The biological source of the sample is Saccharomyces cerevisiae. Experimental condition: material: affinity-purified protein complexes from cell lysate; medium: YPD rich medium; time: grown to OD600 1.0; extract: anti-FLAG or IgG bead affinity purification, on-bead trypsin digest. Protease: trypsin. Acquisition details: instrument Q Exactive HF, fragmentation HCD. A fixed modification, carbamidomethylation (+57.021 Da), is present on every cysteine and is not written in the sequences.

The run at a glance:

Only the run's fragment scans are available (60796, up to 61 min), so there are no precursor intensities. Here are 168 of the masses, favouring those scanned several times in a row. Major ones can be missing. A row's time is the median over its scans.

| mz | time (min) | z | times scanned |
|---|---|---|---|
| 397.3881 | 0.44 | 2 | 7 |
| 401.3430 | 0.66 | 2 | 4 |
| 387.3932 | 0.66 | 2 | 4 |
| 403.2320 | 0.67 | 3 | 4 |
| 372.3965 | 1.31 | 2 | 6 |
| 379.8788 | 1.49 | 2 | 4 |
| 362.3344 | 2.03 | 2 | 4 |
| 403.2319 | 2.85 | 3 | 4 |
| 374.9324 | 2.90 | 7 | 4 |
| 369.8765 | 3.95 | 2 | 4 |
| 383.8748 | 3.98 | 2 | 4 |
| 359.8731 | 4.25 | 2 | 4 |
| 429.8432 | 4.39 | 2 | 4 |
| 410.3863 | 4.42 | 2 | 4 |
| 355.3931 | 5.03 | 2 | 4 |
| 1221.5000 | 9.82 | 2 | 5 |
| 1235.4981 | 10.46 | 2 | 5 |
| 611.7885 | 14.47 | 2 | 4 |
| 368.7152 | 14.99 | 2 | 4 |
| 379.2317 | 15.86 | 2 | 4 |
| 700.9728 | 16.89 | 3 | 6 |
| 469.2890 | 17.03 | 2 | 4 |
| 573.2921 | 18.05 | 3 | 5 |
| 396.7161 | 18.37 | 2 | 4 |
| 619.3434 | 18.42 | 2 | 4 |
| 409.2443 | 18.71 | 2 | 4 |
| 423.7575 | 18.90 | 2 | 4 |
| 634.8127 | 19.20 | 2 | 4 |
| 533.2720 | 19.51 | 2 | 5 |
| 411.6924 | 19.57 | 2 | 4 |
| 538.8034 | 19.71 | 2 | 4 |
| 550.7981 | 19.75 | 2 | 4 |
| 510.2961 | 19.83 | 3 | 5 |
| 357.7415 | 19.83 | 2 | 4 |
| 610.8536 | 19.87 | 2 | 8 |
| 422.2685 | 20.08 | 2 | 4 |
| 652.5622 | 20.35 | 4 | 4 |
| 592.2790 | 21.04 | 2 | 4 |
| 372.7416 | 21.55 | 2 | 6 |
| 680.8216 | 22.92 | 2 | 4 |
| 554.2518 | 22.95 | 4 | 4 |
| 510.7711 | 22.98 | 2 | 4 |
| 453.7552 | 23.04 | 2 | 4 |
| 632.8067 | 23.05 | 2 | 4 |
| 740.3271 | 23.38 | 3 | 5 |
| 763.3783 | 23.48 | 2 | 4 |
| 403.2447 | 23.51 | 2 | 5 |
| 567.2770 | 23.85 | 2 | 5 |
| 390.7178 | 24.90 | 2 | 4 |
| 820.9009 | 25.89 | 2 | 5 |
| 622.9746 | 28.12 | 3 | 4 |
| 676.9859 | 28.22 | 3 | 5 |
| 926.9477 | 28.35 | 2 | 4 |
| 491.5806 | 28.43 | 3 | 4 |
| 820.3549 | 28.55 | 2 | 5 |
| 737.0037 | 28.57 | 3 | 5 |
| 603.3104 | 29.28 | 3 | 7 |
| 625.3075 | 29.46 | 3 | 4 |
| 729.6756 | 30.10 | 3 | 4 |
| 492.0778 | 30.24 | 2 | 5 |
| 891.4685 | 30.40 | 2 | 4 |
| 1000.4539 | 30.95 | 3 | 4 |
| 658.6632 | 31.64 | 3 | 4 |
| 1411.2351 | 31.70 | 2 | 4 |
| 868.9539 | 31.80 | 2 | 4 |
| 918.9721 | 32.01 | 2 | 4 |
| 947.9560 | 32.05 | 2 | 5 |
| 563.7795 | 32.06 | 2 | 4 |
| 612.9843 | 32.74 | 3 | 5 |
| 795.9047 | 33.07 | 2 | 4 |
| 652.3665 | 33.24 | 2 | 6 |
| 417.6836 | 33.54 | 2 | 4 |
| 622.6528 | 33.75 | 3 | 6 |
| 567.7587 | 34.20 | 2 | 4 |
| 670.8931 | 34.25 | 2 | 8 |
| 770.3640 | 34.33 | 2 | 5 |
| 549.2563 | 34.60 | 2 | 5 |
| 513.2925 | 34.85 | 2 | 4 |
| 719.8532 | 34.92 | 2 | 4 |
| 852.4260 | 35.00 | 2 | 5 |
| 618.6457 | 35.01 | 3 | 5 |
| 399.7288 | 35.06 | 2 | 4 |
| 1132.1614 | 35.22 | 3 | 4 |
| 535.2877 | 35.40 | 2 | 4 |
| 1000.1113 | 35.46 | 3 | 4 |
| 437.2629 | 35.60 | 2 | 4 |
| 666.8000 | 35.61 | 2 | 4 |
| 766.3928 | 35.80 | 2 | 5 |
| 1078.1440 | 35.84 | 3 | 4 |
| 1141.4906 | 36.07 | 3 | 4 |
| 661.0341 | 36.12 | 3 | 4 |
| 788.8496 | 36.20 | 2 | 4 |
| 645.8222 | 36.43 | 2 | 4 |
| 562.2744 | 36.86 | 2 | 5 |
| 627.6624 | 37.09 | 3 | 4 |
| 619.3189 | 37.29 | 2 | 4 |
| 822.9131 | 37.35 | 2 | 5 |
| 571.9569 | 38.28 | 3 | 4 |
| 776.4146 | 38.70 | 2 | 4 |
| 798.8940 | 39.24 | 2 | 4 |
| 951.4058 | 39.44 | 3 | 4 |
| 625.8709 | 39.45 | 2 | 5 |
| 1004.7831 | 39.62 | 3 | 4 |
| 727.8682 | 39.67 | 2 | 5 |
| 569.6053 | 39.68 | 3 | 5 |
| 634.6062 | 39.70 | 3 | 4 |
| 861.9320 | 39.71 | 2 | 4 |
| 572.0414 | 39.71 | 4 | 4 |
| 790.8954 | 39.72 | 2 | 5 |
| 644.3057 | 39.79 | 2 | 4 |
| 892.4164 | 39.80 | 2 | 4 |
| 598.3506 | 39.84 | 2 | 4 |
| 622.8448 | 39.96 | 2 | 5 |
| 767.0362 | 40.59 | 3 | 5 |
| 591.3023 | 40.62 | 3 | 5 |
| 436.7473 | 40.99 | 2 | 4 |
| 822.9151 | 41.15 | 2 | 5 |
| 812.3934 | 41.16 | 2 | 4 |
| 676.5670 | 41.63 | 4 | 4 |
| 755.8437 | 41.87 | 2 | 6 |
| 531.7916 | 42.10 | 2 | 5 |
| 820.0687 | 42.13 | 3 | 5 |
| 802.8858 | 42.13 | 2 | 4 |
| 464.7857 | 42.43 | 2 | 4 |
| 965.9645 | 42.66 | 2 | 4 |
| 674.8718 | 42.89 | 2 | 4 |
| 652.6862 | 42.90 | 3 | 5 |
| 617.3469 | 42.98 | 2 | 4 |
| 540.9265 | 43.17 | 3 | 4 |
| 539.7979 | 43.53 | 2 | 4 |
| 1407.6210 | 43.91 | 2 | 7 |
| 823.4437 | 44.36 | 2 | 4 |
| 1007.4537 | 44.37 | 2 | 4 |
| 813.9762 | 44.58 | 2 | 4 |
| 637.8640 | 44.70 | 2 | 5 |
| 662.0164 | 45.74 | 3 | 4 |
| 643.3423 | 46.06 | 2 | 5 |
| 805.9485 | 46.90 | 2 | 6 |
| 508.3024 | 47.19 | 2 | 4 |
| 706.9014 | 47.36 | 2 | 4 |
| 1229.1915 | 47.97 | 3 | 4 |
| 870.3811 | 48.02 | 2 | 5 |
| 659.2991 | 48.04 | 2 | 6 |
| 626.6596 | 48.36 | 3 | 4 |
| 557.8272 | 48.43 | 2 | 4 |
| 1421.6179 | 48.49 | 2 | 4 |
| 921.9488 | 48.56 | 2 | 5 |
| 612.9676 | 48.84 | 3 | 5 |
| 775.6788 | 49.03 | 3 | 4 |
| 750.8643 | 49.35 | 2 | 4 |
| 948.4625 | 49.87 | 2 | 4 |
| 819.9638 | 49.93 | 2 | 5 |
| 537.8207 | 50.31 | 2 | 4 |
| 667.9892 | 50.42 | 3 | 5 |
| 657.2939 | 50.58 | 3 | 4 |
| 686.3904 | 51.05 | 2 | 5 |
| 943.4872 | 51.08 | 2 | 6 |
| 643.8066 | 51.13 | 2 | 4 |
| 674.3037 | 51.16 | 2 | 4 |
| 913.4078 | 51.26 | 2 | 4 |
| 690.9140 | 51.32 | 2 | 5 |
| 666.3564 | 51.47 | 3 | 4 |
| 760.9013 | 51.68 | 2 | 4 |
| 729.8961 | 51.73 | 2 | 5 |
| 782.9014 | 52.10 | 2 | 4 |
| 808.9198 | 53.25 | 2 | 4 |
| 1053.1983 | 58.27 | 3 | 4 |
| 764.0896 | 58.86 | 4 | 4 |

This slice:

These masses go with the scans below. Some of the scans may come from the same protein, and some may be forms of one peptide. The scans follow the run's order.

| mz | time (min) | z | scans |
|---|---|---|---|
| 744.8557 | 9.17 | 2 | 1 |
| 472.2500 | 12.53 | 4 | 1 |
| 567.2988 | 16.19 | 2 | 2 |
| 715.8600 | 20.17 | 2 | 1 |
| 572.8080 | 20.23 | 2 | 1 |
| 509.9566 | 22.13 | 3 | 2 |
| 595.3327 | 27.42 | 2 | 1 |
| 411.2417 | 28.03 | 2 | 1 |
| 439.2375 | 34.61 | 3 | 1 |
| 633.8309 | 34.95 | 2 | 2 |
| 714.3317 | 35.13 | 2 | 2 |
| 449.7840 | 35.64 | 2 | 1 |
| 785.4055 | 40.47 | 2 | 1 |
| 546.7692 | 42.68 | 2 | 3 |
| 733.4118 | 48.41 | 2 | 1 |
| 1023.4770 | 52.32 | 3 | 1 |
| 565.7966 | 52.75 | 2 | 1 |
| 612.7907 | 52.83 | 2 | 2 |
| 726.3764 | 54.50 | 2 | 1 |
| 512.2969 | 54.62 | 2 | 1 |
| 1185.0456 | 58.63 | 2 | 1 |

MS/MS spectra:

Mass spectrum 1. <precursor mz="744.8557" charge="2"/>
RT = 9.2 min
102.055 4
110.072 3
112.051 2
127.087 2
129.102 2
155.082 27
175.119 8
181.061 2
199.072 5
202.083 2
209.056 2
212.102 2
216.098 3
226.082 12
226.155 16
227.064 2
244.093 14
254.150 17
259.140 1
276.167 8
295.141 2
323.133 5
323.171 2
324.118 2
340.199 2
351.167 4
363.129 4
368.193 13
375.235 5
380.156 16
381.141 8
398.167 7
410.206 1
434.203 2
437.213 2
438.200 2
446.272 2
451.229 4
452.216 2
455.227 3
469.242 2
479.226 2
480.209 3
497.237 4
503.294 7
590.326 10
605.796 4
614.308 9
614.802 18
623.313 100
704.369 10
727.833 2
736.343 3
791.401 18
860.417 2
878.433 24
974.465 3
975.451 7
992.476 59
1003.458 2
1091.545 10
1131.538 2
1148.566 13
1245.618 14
Ion assignments: 175.12 [y1+ +R], 276.17 [y2+ +T], 375.24 [y3+ +V], 446.27 [y4+ +A], 503.29 [y5+ +G], 590.33 [y6+ +S], 704.37 [y7+ +N], 791.40 [y8+ +S], 878.43 [y9+ +S], 992.48 [y10+ +N], 1091.55 [y11+ +V], 1148.57 [y12+ +G], 1245.62 [y13+ +P], 623.31 [y13++], 244.09 [b2+ +EN], 398.17 [b4+ +PG], 497.24 [b5+ +V], 259.14 [y2-NH3+], 860.42 [y9-H2O+], 974.47 [y10-H2O+], 975.45 [y10-NH3+], 1131.54 [y12-NH3+], 614.31 [y13-H2O++], 614.80 [y13-NH3++], 226.08 [b2-H2O+], 227.06 [b2-NH3+], 323.13 [b3-H2O+], 324.12 [b3-NH3+], 380.16 [b4-H2O+], 381.14 [b4-NH3+], 479.23 [b5-H2O+], 480.21 [b5-NH3+], 102.06 [a1+], 216.10 [a2+], 469.24 [a5+], 736.34 [precursor-NH3++], 127.09 [internal PG-CO], 155.08 [internal PG], 202.08 [internal NS], 212.10 [internal NP], 254.15 [internal PGV], 368.19 [internal NPGV], 455.23 [internal PGVNS]
First choice: ENPGVNSSNSGAVTR, probability 99%
Source protein: RuvB-like protein 1 (RVB1, Q03940)

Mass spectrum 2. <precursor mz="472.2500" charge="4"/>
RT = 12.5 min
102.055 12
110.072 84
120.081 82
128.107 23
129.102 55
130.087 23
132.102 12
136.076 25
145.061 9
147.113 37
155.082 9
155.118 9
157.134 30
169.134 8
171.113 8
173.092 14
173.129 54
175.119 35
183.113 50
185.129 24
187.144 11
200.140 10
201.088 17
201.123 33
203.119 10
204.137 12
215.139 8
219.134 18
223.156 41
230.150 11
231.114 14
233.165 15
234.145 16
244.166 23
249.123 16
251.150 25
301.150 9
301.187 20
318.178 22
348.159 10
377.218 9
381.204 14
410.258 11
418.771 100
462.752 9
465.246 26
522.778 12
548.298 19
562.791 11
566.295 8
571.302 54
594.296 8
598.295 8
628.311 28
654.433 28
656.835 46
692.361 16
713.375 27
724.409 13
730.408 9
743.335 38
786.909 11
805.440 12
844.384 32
Ion assignments: 175.12 [y1+ +R], 548.30 [y4+ +VHH], 522.78 [y9++], 571.30 [y10++ +P], 381.20 [y10+++], 656.84 [y12++ +GN], 713.38 [y13++ +L], 786.91 [y14++ +F], 185.13 [b2+ +IA], 562.79 [y10-NH3++], 157.13 [a2+], 318.18 [internal FLG], 594.30 [internal PGARPD], 102.06 [imm. E], 110.07 [imm. H], 120.08 [imm. F]
First choice: IAEFLGNPGARPDVHHR, probability 99%
Source protein: Low-affinity Fe(2+) transport protein (FET4, P40988)

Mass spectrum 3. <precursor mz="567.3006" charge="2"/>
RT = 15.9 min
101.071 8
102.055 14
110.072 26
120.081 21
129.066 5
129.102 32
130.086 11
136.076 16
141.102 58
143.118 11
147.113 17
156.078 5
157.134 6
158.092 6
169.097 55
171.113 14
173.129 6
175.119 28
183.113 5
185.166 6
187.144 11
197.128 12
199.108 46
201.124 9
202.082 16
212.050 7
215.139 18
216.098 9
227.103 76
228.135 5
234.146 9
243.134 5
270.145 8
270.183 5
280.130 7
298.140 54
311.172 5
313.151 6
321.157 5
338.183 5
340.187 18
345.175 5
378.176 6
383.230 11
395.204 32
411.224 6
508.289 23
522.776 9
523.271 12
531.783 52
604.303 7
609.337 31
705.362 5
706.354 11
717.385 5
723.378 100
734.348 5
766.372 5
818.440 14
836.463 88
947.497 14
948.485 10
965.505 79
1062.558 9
Ion assignments: 175.12 [y1+ +R], 338.18 [y2+ +Y], 395.20 [y3+ +G], 508.29 [y4+ +I], 609.34 [y5+ +T], 723.38 [y6+ +N], 836.46 [y7+ +I], 965.51 [y8+ +E], 1062.56 [y9+ +P], 531.78 [y9++], 169.10 [b2+ +AP], 298.14 [b3+ +E], 411.22 [b4+ +I], 158.09 [y1-NH3+], 321.16 [y2-NH3+], 378.18 [y3-NH3+], 705.36 [y6-H2O+], 706.35 [y6-NH3+], 947.50 [y8-H2O+], 948.49 [y8-NH3+], 522.78 [y9-H2O++], 523.27 [y9-NH3++], 280.13 [b3-H2O+], 141.10 [a2+], 270.15 [a3+], 383.23 [a4+], 143.12 [internal IG-CO], 171.11 [internal IG], 187.14 [internal TI-CO], 197.13 [internal TI-H2O], 199.11 [internal PE-CO], 215.14 [internal TI], 216.10 [internal NT], 227.10 [internal PE], 228.14 [internal IN], 243.13 [internal EI], 340.19 [internal PEI], 102.06 [imm. E], 136.08 [imm. Y]
First choice: APEINTIGYR, probability 99%
Source protein: Low-affinity Fe(2+) transport protein (FET4, P40988)

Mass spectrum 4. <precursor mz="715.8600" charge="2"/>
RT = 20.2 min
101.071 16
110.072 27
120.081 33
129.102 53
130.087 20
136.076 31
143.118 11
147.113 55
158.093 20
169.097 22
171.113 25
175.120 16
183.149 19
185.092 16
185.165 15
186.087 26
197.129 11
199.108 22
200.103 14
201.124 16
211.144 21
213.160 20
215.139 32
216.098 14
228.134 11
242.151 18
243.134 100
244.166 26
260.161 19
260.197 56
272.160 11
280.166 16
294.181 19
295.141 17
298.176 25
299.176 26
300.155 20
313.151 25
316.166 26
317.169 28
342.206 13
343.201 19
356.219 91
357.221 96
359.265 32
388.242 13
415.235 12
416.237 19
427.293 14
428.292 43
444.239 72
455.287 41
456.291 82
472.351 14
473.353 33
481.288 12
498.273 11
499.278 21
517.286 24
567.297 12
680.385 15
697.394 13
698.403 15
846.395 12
Ion assignments: 147.11 [y1+ +K], 294.18 [y2+ +F], 680.39 [y5+ +CIL], 186.09 [b2+ +NA], 129.10 [y1-H2O+], 130.09 [y1-NH3+], 158.09 [a2+], 110.07 [imm. H], 120.08 [imm. F]
First choice: NALEEHGCILFK, probability 75%
Source protein: NAD-specific glutamate dehydrogenase (GDH2, P33327), if the peptide is right

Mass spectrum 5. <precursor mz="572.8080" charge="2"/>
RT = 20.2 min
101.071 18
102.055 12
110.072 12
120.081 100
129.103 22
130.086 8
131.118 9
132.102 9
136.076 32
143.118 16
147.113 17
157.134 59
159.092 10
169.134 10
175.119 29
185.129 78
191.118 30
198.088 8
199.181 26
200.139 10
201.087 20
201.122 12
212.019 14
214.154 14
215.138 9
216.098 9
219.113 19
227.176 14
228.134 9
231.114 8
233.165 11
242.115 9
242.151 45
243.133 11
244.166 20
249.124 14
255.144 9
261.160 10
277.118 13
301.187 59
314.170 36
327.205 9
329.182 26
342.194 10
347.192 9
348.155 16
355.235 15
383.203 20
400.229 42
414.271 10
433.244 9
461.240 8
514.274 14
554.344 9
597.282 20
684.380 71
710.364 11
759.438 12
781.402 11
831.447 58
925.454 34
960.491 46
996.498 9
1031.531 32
Ion assignments: 175.12 [y1+ +R], 400.23 [y4+ +PGA], 514.27 [y5+ +N], 684.38 [y7+ +LG], 831.45 [y8+ +F], 960.49 [y9+ +E], 1031.53 [y10+ +A], 185.13 [b2+ +IA], 314.17 [b3+ +E], 461.24 [b4+ +F], 383.20 [y4-NH3+], 157.13 [a2+], 433.24 [a4+], 201.09 [internal AE], 233.17 [internal FL-CO], 249.12 [internal EF-CO], 261.16 [internal FL], 277.12 [internal EF], 348.16 [internal AEF], 102.06 [imm. E], 120.08 [imm. F]
First choice: IAEFLGNPGAR, probability 99%
Source protein: Low-affinity Fe(2+) transport protein (FET4, P40988)

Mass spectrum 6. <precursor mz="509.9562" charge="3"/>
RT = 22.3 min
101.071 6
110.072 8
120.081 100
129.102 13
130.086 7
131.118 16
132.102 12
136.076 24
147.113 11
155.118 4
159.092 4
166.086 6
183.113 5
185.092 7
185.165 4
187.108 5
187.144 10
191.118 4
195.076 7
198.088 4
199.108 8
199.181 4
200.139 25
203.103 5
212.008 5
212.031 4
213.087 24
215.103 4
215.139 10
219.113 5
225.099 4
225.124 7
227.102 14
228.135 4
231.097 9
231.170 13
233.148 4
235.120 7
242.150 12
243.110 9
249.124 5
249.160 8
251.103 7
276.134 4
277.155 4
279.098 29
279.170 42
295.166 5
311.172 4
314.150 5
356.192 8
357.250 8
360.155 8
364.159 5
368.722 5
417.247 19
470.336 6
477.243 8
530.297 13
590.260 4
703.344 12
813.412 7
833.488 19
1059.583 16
Ion assignments: 147.11 [y1+ +K], 357.25 [y3+ +PL], 470.34 [y4+ +L], 368.72 [y6++ +HE], 833.49 [y7+ +P], 417.25 [y7++], 1059.58 [y9+ +PE], 530.30 [y9++], 242.15 [b2+ +IQ], 356.19 [b3+ +N], 129.10 [y1-H2O+], 130.09 [y1-NH3+], 225.12 [b2-NH3+], 364.16 [internal EPH], 477.24 [internal PHEL], 590.26 [internal PEPHE], 703.34 [internal PEPHEL], 101.07 [imm. Q], 110.07 [imm. H]
First choice: IQNIPEPHELPLK, probability 99%
Source protein: Eukaryotic translation initiation factor 4E (CDC33, P07260)

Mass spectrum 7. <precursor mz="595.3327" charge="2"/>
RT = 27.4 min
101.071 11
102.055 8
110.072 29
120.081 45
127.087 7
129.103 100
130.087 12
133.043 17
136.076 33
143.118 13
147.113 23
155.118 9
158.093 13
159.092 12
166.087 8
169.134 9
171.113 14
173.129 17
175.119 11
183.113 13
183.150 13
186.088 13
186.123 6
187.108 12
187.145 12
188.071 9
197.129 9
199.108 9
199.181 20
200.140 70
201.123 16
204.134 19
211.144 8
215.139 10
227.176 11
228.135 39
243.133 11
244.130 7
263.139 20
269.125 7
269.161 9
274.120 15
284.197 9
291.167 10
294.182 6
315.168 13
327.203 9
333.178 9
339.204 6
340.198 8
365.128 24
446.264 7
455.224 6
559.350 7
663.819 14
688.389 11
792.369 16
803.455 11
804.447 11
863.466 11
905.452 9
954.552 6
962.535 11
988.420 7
Ion assignments: 166.09 [y1+ +F], 263.14 [y2+ +P], 863.47 [y9+], 962.54 [y10+ +V], 228.14 [b2+ +NI], 327.20 [b3+ +V], 200.14 [a2+], 244.13 [internal VSG], 315.17 [internal SGVA], 120.08 [imm. F]
First choice: NIVSGVAGTKPF, probability 45%
Source protein: Ceramide-binding protein SVF1 (SVF1, Q05515), if the peptide is right

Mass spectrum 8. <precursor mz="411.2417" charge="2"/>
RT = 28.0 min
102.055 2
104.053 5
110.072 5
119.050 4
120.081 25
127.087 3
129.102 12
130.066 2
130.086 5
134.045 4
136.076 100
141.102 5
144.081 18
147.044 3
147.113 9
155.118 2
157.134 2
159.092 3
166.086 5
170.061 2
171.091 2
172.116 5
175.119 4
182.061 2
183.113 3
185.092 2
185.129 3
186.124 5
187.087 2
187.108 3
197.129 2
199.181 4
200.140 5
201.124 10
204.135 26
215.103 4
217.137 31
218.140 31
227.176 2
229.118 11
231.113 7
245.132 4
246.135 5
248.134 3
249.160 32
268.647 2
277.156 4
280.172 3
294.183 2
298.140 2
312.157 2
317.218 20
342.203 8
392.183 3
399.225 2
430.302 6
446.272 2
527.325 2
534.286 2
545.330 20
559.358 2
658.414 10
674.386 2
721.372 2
Ion assignments: 147.11 [y1+ +K], 204.14 [y2+ +G], 317.22 [y3+ +L], 430.30 [y4+ +I], 545.33 [y5+ +D], 658.41 [y6+ +L], 277.16 [b2+ +YL], 392.18 [b3+ +D], 129.10 [y1-H2O+], 130.09 [y1-NH3+], 186.12 [y2-H2O+], 187.11 [y2-NH3+], 527.33 [y5-H2O+], 249.16 [a2+], 199.18 [internal IL-CO], 201.12 [internal LD-CO], 227.18 [internal IL], 229.12 [internal LD], 342.20 [internal LDI], 399.23 [internal DILG], 136.08 [imm. Y]
First choice: YLDILGK, probability 99%
Source protein: THO complex subunit MFT1 (MFT1, P33441)

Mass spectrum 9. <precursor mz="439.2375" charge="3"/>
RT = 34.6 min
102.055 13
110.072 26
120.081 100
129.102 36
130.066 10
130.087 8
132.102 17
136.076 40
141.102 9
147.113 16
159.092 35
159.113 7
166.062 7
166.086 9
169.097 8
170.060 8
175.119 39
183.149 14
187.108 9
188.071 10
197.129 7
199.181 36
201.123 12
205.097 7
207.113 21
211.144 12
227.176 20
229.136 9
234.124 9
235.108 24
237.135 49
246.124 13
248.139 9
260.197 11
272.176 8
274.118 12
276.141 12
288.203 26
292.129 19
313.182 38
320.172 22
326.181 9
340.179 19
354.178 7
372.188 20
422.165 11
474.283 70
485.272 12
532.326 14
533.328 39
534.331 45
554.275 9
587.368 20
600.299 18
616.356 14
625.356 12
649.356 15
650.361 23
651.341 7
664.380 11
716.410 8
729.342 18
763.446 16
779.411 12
Ion assignments: 175.12 [y1+ +R], 288.20 [y2+ +L], 474.28 [y3+ +W], 587.37 [y4+ +L], 716.41 [y5+ +E], 372.19 [b4+], 485.27 [b5+ +I], 600.30 [b6+ +D], 729.34 [b7+ +E], 169.10 [b2-NH3+], 120.08 [b3-H2O++], 354.18 [b4-H2O+], 102.06 [imm. E], 159.09 [imm. W]
First choice: KGADIDELWLR, probability 99%
Source protein: Eukaryotic translation initiation factor 4E (CDC33, P07260)

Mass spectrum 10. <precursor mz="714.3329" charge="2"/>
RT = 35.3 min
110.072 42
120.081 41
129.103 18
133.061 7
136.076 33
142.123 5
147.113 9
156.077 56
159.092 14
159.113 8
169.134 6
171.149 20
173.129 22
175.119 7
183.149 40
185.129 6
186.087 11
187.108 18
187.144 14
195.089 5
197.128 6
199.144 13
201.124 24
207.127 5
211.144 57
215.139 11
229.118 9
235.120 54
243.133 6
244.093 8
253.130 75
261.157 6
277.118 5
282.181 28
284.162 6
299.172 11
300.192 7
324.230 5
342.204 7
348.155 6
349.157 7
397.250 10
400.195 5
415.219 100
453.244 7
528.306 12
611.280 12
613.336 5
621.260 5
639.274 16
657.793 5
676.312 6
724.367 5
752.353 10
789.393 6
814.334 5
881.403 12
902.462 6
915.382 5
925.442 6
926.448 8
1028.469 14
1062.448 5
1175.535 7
Ion assignments: 156.08 [y1+ +H], 253.13 [y2+ +P], 400.20 [y3+ +F], 676.31 [y5+ +EF], 789.39 [y6+ +L], 926.45 [y7+ +H], 657.79 [y11++], 215.14 [b2+ +LT], 639.27 [b6+], 752.35 [b7+ +L], 881.40 [b8+ +E], 1028.47 [b9+ +F], 1175.54 [b10+ +F], 235.12 [y2-H2O+], 197.13 [b2-H2O+], 621.26 [b6-H2O+], 187.14 [a2+], 611.28 [a6+], 724.37 [a7+], 110.07 [imm. H], 120.08 [imm. F]
First choice: LTDDGHLEFFPH, probability 99%
Source protein: Eukaryotic translation initiation factor 4E (CDC33, P07260)

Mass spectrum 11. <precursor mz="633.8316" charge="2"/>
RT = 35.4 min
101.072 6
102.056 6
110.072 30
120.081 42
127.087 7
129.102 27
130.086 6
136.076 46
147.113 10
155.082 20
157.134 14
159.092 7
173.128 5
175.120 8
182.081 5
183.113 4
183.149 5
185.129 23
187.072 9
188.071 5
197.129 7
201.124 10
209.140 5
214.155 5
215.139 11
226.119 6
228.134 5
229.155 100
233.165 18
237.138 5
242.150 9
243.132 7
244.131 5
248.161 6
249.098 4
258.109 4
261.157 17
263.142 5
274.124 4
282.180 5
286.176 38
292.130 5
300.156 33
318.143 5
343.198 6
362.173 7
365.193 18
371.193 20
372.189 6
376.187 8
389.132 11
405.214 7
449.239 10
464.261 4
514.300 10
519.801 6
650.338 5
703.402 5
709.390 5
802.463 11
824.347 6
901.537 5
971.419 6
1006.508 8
Ion assignments: 147.11 [y1+ +K], 248.16 [y2+ +T], 650.34 [y6+], 1006.51 [y9+ +DLQ], 261.16 [b2+ +FL], 376.19 [b3+ +D], 129.10 [y1-H2O+], 130.09 [y1-NH3+], 233.17 [a2+], 101.07 [imm. Q], 120.08 [imm. F]
First choice: FLDLQSSIDTK, probability 99%
Source protein: THO complex subunit MFT1 (MFT1, P33441)

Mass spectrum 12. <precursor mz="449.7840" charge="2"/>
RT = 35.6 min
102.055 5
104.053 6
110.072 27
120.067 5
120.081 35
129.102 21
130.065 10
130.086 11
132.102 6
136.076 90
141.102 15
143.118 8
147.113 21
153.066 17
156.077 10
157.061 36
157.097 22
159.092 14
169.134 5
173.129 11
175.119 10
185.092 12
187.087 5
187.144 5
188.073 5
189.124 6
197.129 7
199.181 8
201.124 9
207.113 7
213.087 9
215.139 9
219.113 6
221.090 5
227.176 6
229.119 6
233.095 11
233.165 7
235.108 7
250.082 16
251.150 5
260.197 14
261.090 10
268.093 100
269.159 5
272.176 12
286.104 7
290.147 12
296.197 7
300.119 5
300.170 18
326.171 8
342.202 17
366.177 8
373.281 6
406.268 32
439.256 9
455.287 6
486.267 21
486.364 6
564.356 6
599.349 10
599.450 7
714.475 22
Ion assignments: 147.11 [y1+ +K], 260.20 [y2+ +L], 373.28 [y3+ +I], 486.36 [y4+ +L], 599.45 [y5+ +L], 714.48 [y6+ +D], 406.27 [y7++ +P], 185.09 [b2+ +SP], 300.12 [b3+ +D], 129.10 [y1-H2O+], 130.09 [y1-NH3+], 157.10 [a2+]
First choice: SPDLLILK, probability 99%
Source protein: NAD-specific glutamate dehydrogenase (GDH2, P33327)

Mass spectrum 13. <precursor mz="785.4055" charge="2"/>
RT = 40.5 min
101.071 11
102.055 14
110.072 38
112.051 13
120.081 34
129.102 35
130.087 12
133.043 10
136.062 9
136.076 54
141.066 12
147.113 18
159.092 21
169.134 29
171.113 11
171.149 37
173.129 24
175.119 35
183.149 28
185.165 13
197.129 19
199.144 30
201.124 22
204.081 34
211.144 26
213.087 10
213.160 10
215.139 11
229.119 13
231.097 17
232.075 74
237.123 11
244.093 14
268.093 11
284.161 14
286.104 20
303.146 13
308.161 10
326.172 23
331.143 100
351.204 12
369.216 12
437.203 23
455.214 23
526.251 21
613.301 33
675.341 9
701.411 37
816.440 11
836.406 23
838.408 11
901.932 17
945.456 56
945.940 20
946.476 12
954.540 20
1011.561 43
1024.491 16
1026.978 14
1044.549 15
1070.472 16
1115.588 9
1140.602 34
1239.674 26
Ion assignments: 175.12 [y1+ +R], 954.54 [y8+], 1011.56 [y9+ +G], 1140.60 [y10+ +E], 1239.67 [y11+ +V], 232.08 [b2+ +CA], 331.14 [b3+ +V], 133.04 [a1+], 204.08 [a2+], 303.15 [a3+], 102.06 [imm. E]
First choice: CAVVEGPLNNLVER, probability 90%
Source protein: Ceramide-binding protein SVF1 (SVF1, Q05515)

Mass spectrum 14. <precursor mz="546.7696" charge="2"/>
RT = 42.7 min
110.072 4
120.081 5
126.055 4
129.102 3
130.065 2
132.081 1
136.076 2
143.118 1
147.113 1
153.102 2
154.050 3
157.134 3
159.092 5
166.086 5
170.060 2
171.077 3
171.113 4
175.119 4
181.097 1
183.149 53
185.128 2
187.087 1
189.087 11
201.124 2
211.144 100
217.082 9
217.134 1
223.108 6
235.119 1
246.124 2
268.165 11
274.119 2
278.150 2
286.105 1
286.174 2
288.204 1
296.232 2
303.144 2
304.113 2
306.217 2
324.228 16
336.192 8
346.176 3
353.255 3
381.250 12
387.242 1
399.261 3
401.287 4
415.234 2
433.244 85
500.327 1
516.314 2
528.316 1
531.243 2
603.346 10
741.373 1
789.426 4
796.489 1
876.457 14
Ion assignments: 175.12 [y1+ +R], 288.20 [y2+ +L], 401.29 [y3+ +L], 516.31 [y4+ +D], 603.35 [y5+ +S], 789.43 [y6+ +W], 876.46 [y7+ +S], 217.08 [b2+ +SE], 304.11 [b3+ +S], 286.11 [b3-H2O+], 189.09 [a2+], 159.09 [imm. W]
First choice: SESWSDLLR, probability 95%
Source protein: Eukaryotic translation initiation factor 4E (CDC33, P07260)

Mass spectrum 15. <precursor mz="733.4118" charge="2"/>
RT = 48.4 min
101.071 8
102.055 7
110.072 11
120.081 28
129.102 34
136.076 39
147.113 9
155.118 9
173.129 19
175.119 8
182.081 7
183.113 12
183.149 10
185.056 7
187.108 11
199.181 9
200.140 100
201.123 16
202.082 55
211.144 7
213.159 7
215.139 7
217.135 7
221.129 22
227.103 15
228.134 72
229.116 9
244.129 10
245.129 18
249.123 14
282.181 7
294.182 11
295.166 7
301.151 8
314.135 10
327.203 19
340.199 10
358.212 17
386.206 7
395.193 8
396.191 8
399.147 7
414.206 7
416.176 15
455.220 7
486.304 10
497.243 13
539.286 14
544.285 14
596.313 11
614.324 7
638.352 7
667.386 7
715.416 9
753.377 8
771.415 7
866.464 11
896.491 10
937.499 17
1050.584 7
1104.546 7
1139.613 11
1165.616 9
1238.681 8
Ion assignments: 182.08 [y1+ +Y], 295.17 [y2+ +I], 539.29 [y4+ +PF], 667.39 [y5+ +K], 896.49 [y8+ +AGT], 1139.61 [y11+ +SGV], 1238.68 [y12+ +V], 228.13 [b2+ +NI], 327.20 [b3+ +V], 200.14 [a2+], 244.13 [internal VSG], 358.21 [internal PFI], 120.08 [imm. F], 136.08 [imm. Y]
First choice: NIVSGVAGTKPFIY, probability 90%
Source protein: Ceramide-binding protein SVF1 (SVF1, Q05515)

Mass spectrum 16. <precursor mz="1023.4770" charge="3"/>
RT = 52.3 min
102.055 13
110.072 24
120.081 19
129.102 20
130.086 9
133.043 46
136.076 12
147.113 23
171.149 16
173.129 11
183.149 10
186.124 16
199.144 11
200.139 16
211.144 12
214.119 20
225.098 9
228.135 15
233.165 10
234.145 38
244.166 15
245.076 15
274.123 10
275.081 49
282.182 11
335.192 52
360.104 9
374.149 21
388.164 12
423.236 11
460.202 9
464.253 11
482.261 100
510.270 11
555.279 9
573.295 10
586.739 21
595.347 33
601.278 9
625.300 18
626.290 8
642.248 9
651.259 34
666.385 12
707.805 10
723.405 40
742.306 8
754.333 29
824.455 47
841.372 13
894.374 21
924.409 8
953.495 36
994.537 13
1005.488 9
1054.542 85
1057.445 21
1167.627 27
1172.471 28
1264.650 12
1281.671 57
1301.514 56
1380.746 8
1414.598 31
Ion assignments: 147.11 [y1+ +K], 234.15 [y2+ +S], 335.19 [y3+ +T], 482.26 [y4+ +F], 595.35 [y5+ +I], 666.39 [y6+ +A], 723.41 [y7+ +G], 824.46 [y8+ +T], 953.50 [y9+ +E], 1054.54 [y10+ +T], 1167.63 [y11+ +L], 1281.67 [y12+ +N], 1380.75 [y13+ +V], 199.14 [b2+ +VV], 423.24 [b4+ +SH], 510.27 [b5+ +S], 625.30 [b6+ +D], 754.33 [b7+ +E], 841.37 [b8+ +S], 1057.45 [b10+ +TD], 1172.47 [b11+ +D], 586.74 [b11++], 1301.51 [b12+ +E], 651.26 [b12++], 1414.60 [b13+ +L], 707.81 [b13++], 894.37 [b16++ +CNV], 129.10 [y1-H2O+], 130.09 [y1-NH3+], 464.25 [y4-H2O+], 1264.65 [y12-NH3+], 924.41 [b9-H2O+], 171.15 [a2+], 186.12 [internal NV-CO], 200.14 [internal NL-CO], 214.12 [internal NV], 225.10 [internal SH], 228.14 [internal NL], 245.08 [internal DE], 274.12 [internal LC], 275.08 [internal CN], 360.10 [internal DDE], 374.15 [internal CNV], 388.16 [internal LCN], 102.06 [imm. E], 110.07 [imm. H], 120.08 [imm. F], 133.04 [imm. C(cam)]
First choice: VVSHSDESTDDELCNVNLTETGAIFTSK, probability 90%
Source protein: Low-affinity Fe(2+) transport protein (FET4, P40988)

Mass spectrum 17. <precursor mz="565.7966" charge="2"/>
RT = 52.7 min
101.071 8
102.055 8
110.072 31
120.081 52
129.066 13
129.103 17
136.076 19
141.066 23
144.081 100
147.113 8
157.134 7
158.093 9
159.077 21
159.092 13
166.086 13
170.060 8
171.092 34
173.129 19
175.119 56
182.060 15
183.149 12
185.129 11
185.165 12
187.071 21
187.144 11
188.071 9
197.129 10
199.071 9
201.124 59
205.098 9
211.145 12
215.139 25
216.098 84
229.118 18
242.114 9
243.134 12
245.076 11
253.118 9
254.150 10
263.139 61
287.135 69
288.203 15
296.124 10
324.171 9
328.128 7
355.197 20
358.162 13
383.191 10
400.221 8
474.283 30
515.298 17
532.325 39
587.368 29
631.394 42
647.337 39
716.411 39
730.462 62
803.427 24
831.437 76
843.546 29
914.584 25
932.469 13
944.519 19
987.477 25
Against scan 9, this peptide measures about 185.11 Da lighter. The peaks in common include scan 9's y1+, y2+, y3+, y4+ and y5+. Shifted by that mass: that scan's b4+ to 187.07 (b2+ here).
Ion assignments: 175.12 [y1+ +R], 288.20 [y2+ +L], 474.28 [y3+ +W], 587.37 [y4+ +L], 716.41 [y5+ +E], 831.44 [y6+ +D], 944.52 [y7+ +I], 187.07 [b2+ +AD], 158.09 [y1-NH3+], 159.08 [a2+], 358.16 [internal IDE], 102.06 [imm. E], 159.09 [imm. W]
First choice: ADIDELWLR, probability 99%
Source protein: Eukaryotic translation initiation factor 4E (CDC33, P07260)

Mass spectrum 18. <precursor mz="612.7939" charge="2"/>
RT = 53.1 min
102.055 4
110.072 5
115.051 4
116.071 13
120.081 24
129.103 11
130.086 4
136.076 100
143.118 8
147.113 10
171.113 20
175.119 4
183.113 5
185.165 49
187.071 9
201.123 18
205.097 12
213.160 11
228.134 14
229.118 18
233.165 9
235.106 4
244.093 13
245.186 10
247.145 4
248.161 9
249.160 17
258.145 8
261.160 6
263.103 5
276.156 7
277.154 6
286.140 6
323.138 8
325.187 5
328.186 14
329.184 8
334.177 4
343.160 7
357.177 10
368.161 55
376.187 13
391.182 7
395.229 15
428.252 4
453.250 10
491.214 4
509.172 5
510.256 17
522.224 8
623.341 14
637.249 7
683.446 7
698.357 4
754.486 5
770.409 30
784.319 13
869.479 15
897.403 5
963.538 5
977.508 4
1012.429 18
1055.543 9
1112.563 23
Ion assignments: 147.11 [y1+ +K], 276.16 [y2+ +E], 391.18 [y3+ +D], 522.22 [y4+ +M], 637.25 [y5+ +D], 784.32 [y6+ +F], 897.40 [y7+ +I], 1012.43 [y8+ +D], 213.16 [b2+ +LV], 328.19 [b3+ +D], 129.10 [y1-H2O+], 130.09 [y1-NH3+], 258.15 [y2-H2O+], 185.17 [a2+], 376.19 [internal DIF], 491.21 [internal DIFD], 509.17 [internal FDMD], 102.06 [imm. E], 120.08 [imm. F]
First choice: LVDIFDMDEK, probability 99%
Source protein: Low-affinity Fe(2+) transport protein (FET4, P40988)

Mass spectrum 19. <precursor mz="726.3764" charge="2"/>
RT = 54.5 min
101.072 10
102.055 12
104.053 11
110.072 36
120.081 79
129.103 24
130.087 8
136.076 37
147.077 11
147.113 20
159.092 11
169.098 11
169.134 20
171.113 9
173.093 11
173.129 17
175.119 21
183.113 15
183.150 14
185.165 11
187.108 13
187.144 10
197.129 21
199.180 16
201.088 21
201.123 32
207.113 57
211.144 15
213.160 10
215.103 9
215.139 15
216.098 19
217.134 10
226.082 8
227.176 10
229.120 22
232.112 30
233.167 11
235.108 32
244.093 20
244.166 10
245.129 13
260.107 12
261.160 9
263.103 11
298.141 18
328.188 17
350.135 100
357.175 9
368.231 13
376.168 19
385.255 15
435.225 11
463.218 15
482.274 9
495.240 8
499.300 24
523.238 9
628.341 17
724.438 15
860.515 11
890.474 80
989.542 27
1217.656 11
Ion assignments: 175.12 [y1+ +R], 385.26 [y3+ +PI], 499.30 [y4+ +N], 628.34 [y5+ +E], 890.47 [y7+ +YV], 989.54 [y8+ +V], 1217.66 [y10+ +DL], 235.11 [b2+ +SF], 350.14 [b3+ +D], 463.22 [b4+ +L], 368.23 [y3-NH3+], 482.27 [y4-NH3+], 207.11 [a2+], 435.23 [a4+], 183.15 [internal PI-CO], 185.17 [internal LV-CO], 201.12 [internal DL-CO], 211.14 [internal PI], 213.16 [internal LV], 216.10 [internal EN-CO], 226.08 [internal EN-H2O], 229.12 [internal DL], 244.09 [internal EN], 263.10 [internal FD], 328.19 [internal DLV], 102.06 [imm. E], 120.08 [imm. F], 136.08 [imm. Y]
First choice: SFDLVYVENPIR, probability 50%; alternatively SFDIVYVENPIR, probability 50%
Leucine and isoleucine cannot be told apart here.
Source protein: Bifunctional purine biosynthesis protein ADE16 (ADE16, P54113) (or a close relative)

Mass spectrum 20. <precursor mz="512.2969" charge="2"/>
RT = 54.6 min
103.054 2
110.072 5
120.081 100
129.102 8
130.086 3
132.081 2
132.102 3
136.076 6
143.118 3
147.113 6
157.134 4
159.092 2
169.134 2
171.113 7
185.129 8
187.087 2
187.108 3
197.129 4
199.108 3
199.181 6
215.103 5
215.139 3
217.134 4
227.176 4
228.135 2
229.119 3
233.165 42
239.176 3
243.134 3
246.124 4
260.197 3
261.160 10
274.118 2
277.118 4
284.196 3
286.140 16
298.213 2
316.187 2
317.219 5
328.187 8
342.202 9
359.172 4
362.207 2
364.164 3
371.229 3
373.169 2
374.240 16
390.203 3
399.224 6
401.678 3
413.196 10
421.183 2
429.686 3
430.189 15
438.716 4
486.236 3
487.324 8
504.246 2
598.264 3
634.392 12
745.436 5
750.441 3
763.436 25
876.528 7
Ion assignments: 147.11 [y1+ +K], 260.20 [y2+ +L], 317.22 [y3+ +G], 374.24 [y4+ +G], 487.32 [y5+ +I], 634.39 [y6+ +F], 763.44 [y7+ +E], 876.53 [y8+ +L], 261.16 [b2+ +FL], 390.20 [b3+ +E], 129.10 [y1-H2O+], 130.09 [y1-NH3+], 233.17 [a2+], 362.21 [a3+], 143.12 [internal IG-CO], 171.11 [internal IG], 215.14 [internal LE-CO], 228.14 [internal IGG], 243.13 [internal LE], 277.12 [internal EF], 120.08 [imm. F]
First choice: FLEFIGGLK, probability 99%
Source protein: NAD-specific glutamate dehydrogenase (GDH2, P33327)

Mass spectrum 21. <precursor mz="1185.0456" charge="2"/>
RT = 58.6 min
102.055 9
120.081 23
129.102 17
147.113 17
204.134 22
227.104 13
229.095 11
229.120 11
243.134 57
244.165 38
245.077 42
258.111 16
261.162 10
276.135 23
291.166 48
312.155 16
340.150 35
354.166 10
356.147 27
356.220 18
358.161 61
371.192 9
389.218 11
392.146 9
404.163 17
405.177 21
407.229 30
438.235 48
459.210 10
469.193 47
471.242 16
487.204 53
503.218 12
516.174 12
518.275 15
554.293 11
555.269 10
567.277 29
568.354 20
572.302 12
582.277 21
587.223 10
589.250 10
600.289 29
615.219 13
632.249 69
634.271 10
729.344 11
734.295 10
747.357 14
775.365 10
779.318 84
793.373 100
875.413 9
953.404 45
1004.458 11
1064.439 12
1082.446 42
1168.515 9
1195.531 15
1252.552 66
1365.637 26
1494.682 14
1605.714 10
Ion assignments: 147.11 [y1+ +K], 204.13 [y2+ +G], 291.17 [y3+ +S], 438.24 [y4+ +F], 567.28 [y5+ +E], 793.37 [y7+ +PE], 953.40 [y8+ +C], 1082.45 [y9+ +E], 1195.53 [y10+ +I], 1252.55 [y11+ +G], 1365.64 [y12+ +L], 1494.68 [y13+ +E], 245.08 [b2+ +ED], 358.16 [b3+ +L], 487.20 [b4+ +E], 600.29 [b5+ +L], 747.36 [b6+ +F], 875.41 [b7+ +Q], 1004.46 [b8+ +E], 129.10 [y1-H2O+], 775.37 [y7-H2O+], 1064.44 [y9-H2O+], 1605.71 [y14-NH3+], 340.15 [b3-H2O+], 469.19 [b4-H2O+], 582.28 [b5-H2O+], 729.34 [b6-H2O+], 102.06 [a1+], 459.21 [a4+], 227.10 [internal PE], 229.12 [internal DL], 243.13 [internal LE], 258.11 [internal QE], 261.16 [internal LF], 276.14 [internal FQ], 356.15 [internal PEE], 356.22 [internal LEL], 371.19 [internal QEL], 389.22 [internal LFQ], 405.18 [internal FQE], 471.24 [internal DLEL], 503.22 [internal PEEF], 516.17 [internal ECPE], 120.08 [imm. F]
First choice: EDLELFQELGIECPEEFSGK, probability 99%
Source protein: Low-affinity Fe(2+) transport protein (FET4, P40988)

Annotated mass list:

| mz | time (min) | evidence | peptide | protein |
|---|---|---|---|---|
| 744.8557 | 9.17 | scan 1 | ENPGVNSSNSGAVTR | RVB1 |
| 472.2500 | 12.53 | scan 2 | IAEFLGNPGARPDVHHR | FET4 |
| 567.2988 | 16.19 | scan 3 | APEINTIGYR | FET4 |
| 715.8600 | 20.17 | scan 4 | NALEEHGCILFK (uncertain) | GDH2, if the peptide is right |
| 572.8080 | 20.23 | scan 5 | IAEFLGNPGAR | FET4 |
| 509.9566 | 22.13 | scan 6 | IQNIPEPHELPLK | CDC33 |
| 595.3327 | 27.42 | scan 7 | NIVSGVAGTKPF (only a guess) | SVF1, if the peptide is right |
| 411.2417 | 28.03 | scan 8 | YLDILGK | MFT1 |
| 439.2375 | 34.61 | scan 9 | KGADIDELWLR | CDC33 |
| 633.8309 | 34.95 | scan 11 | FLDLQSSIDTK | MFT1 |
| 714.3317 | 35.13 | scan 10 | LTDDGHLEFFPH | CDC33 |
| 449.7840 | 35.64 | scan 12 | SPDLLILK | GDH2 |
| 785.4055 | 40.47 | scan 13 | CAVVEGPLNNLVER | SVF1 |
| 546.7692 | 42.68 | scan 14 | SESWSDLLR | CDC33 |
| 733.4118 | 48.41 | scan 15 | NIVSGVAGTKPFIY | SVF1 |
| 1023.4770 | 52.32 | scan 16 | VVSHSDESTDDELCNVNLTETGAIFTSK | FET4 |
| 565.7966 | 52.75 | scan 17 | ADIDELWLR | CDC33 |
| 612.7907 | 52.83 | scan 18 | LVDIFDMDEK | FET4 |
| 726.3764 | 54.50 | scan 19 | SFDLVYVENPIR (I or L uncertain) | ADE16 (or a close relative) |
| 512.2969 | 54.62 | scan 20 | FLEFIGGLK | GDH2 |
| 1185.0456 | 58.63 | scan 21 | EDLELFQELGIECPEEFSGK | FET4 |

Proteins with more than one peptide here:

- Scans 2, 3, 5, 16, 18 and 21: 6 peptides of Low-affinity Fe(2+) transport protein (FET4, P40988). These scans cover residues 4-20, 46-73, 307-316 and 425-454 of its 552 residues.
- Scans 6, 9, 10, 14 and 17: 5 peptides of Eukaryotic translation initiation factor 4E (CDC33, P07260). These scans cover residues 55-63, 78-90, 122-132 and 188-199 of its 213 residues.
- Scans 8 and 11: 2 peptides of THO complex subunit MFT1 (MFT1, P33441). These scans cover residues 27-33 and 72-82 of its 392 residues.
- Scans 12 and 20: 2 peptides of NAD-specific glutamate dehydrogenase (GDH2, P33327). These scans cover residues 510-517 and 1077-1085 of its 1092 residues. Scan 4 may belong here too.
- Scans 13 and 15: 2 peptides of Ceramide-binding protein SVF1 (SVF1, Q05515). These scans cover residues 399-412 and 425-438 of its 481 residues. Scan 7 may belong here too.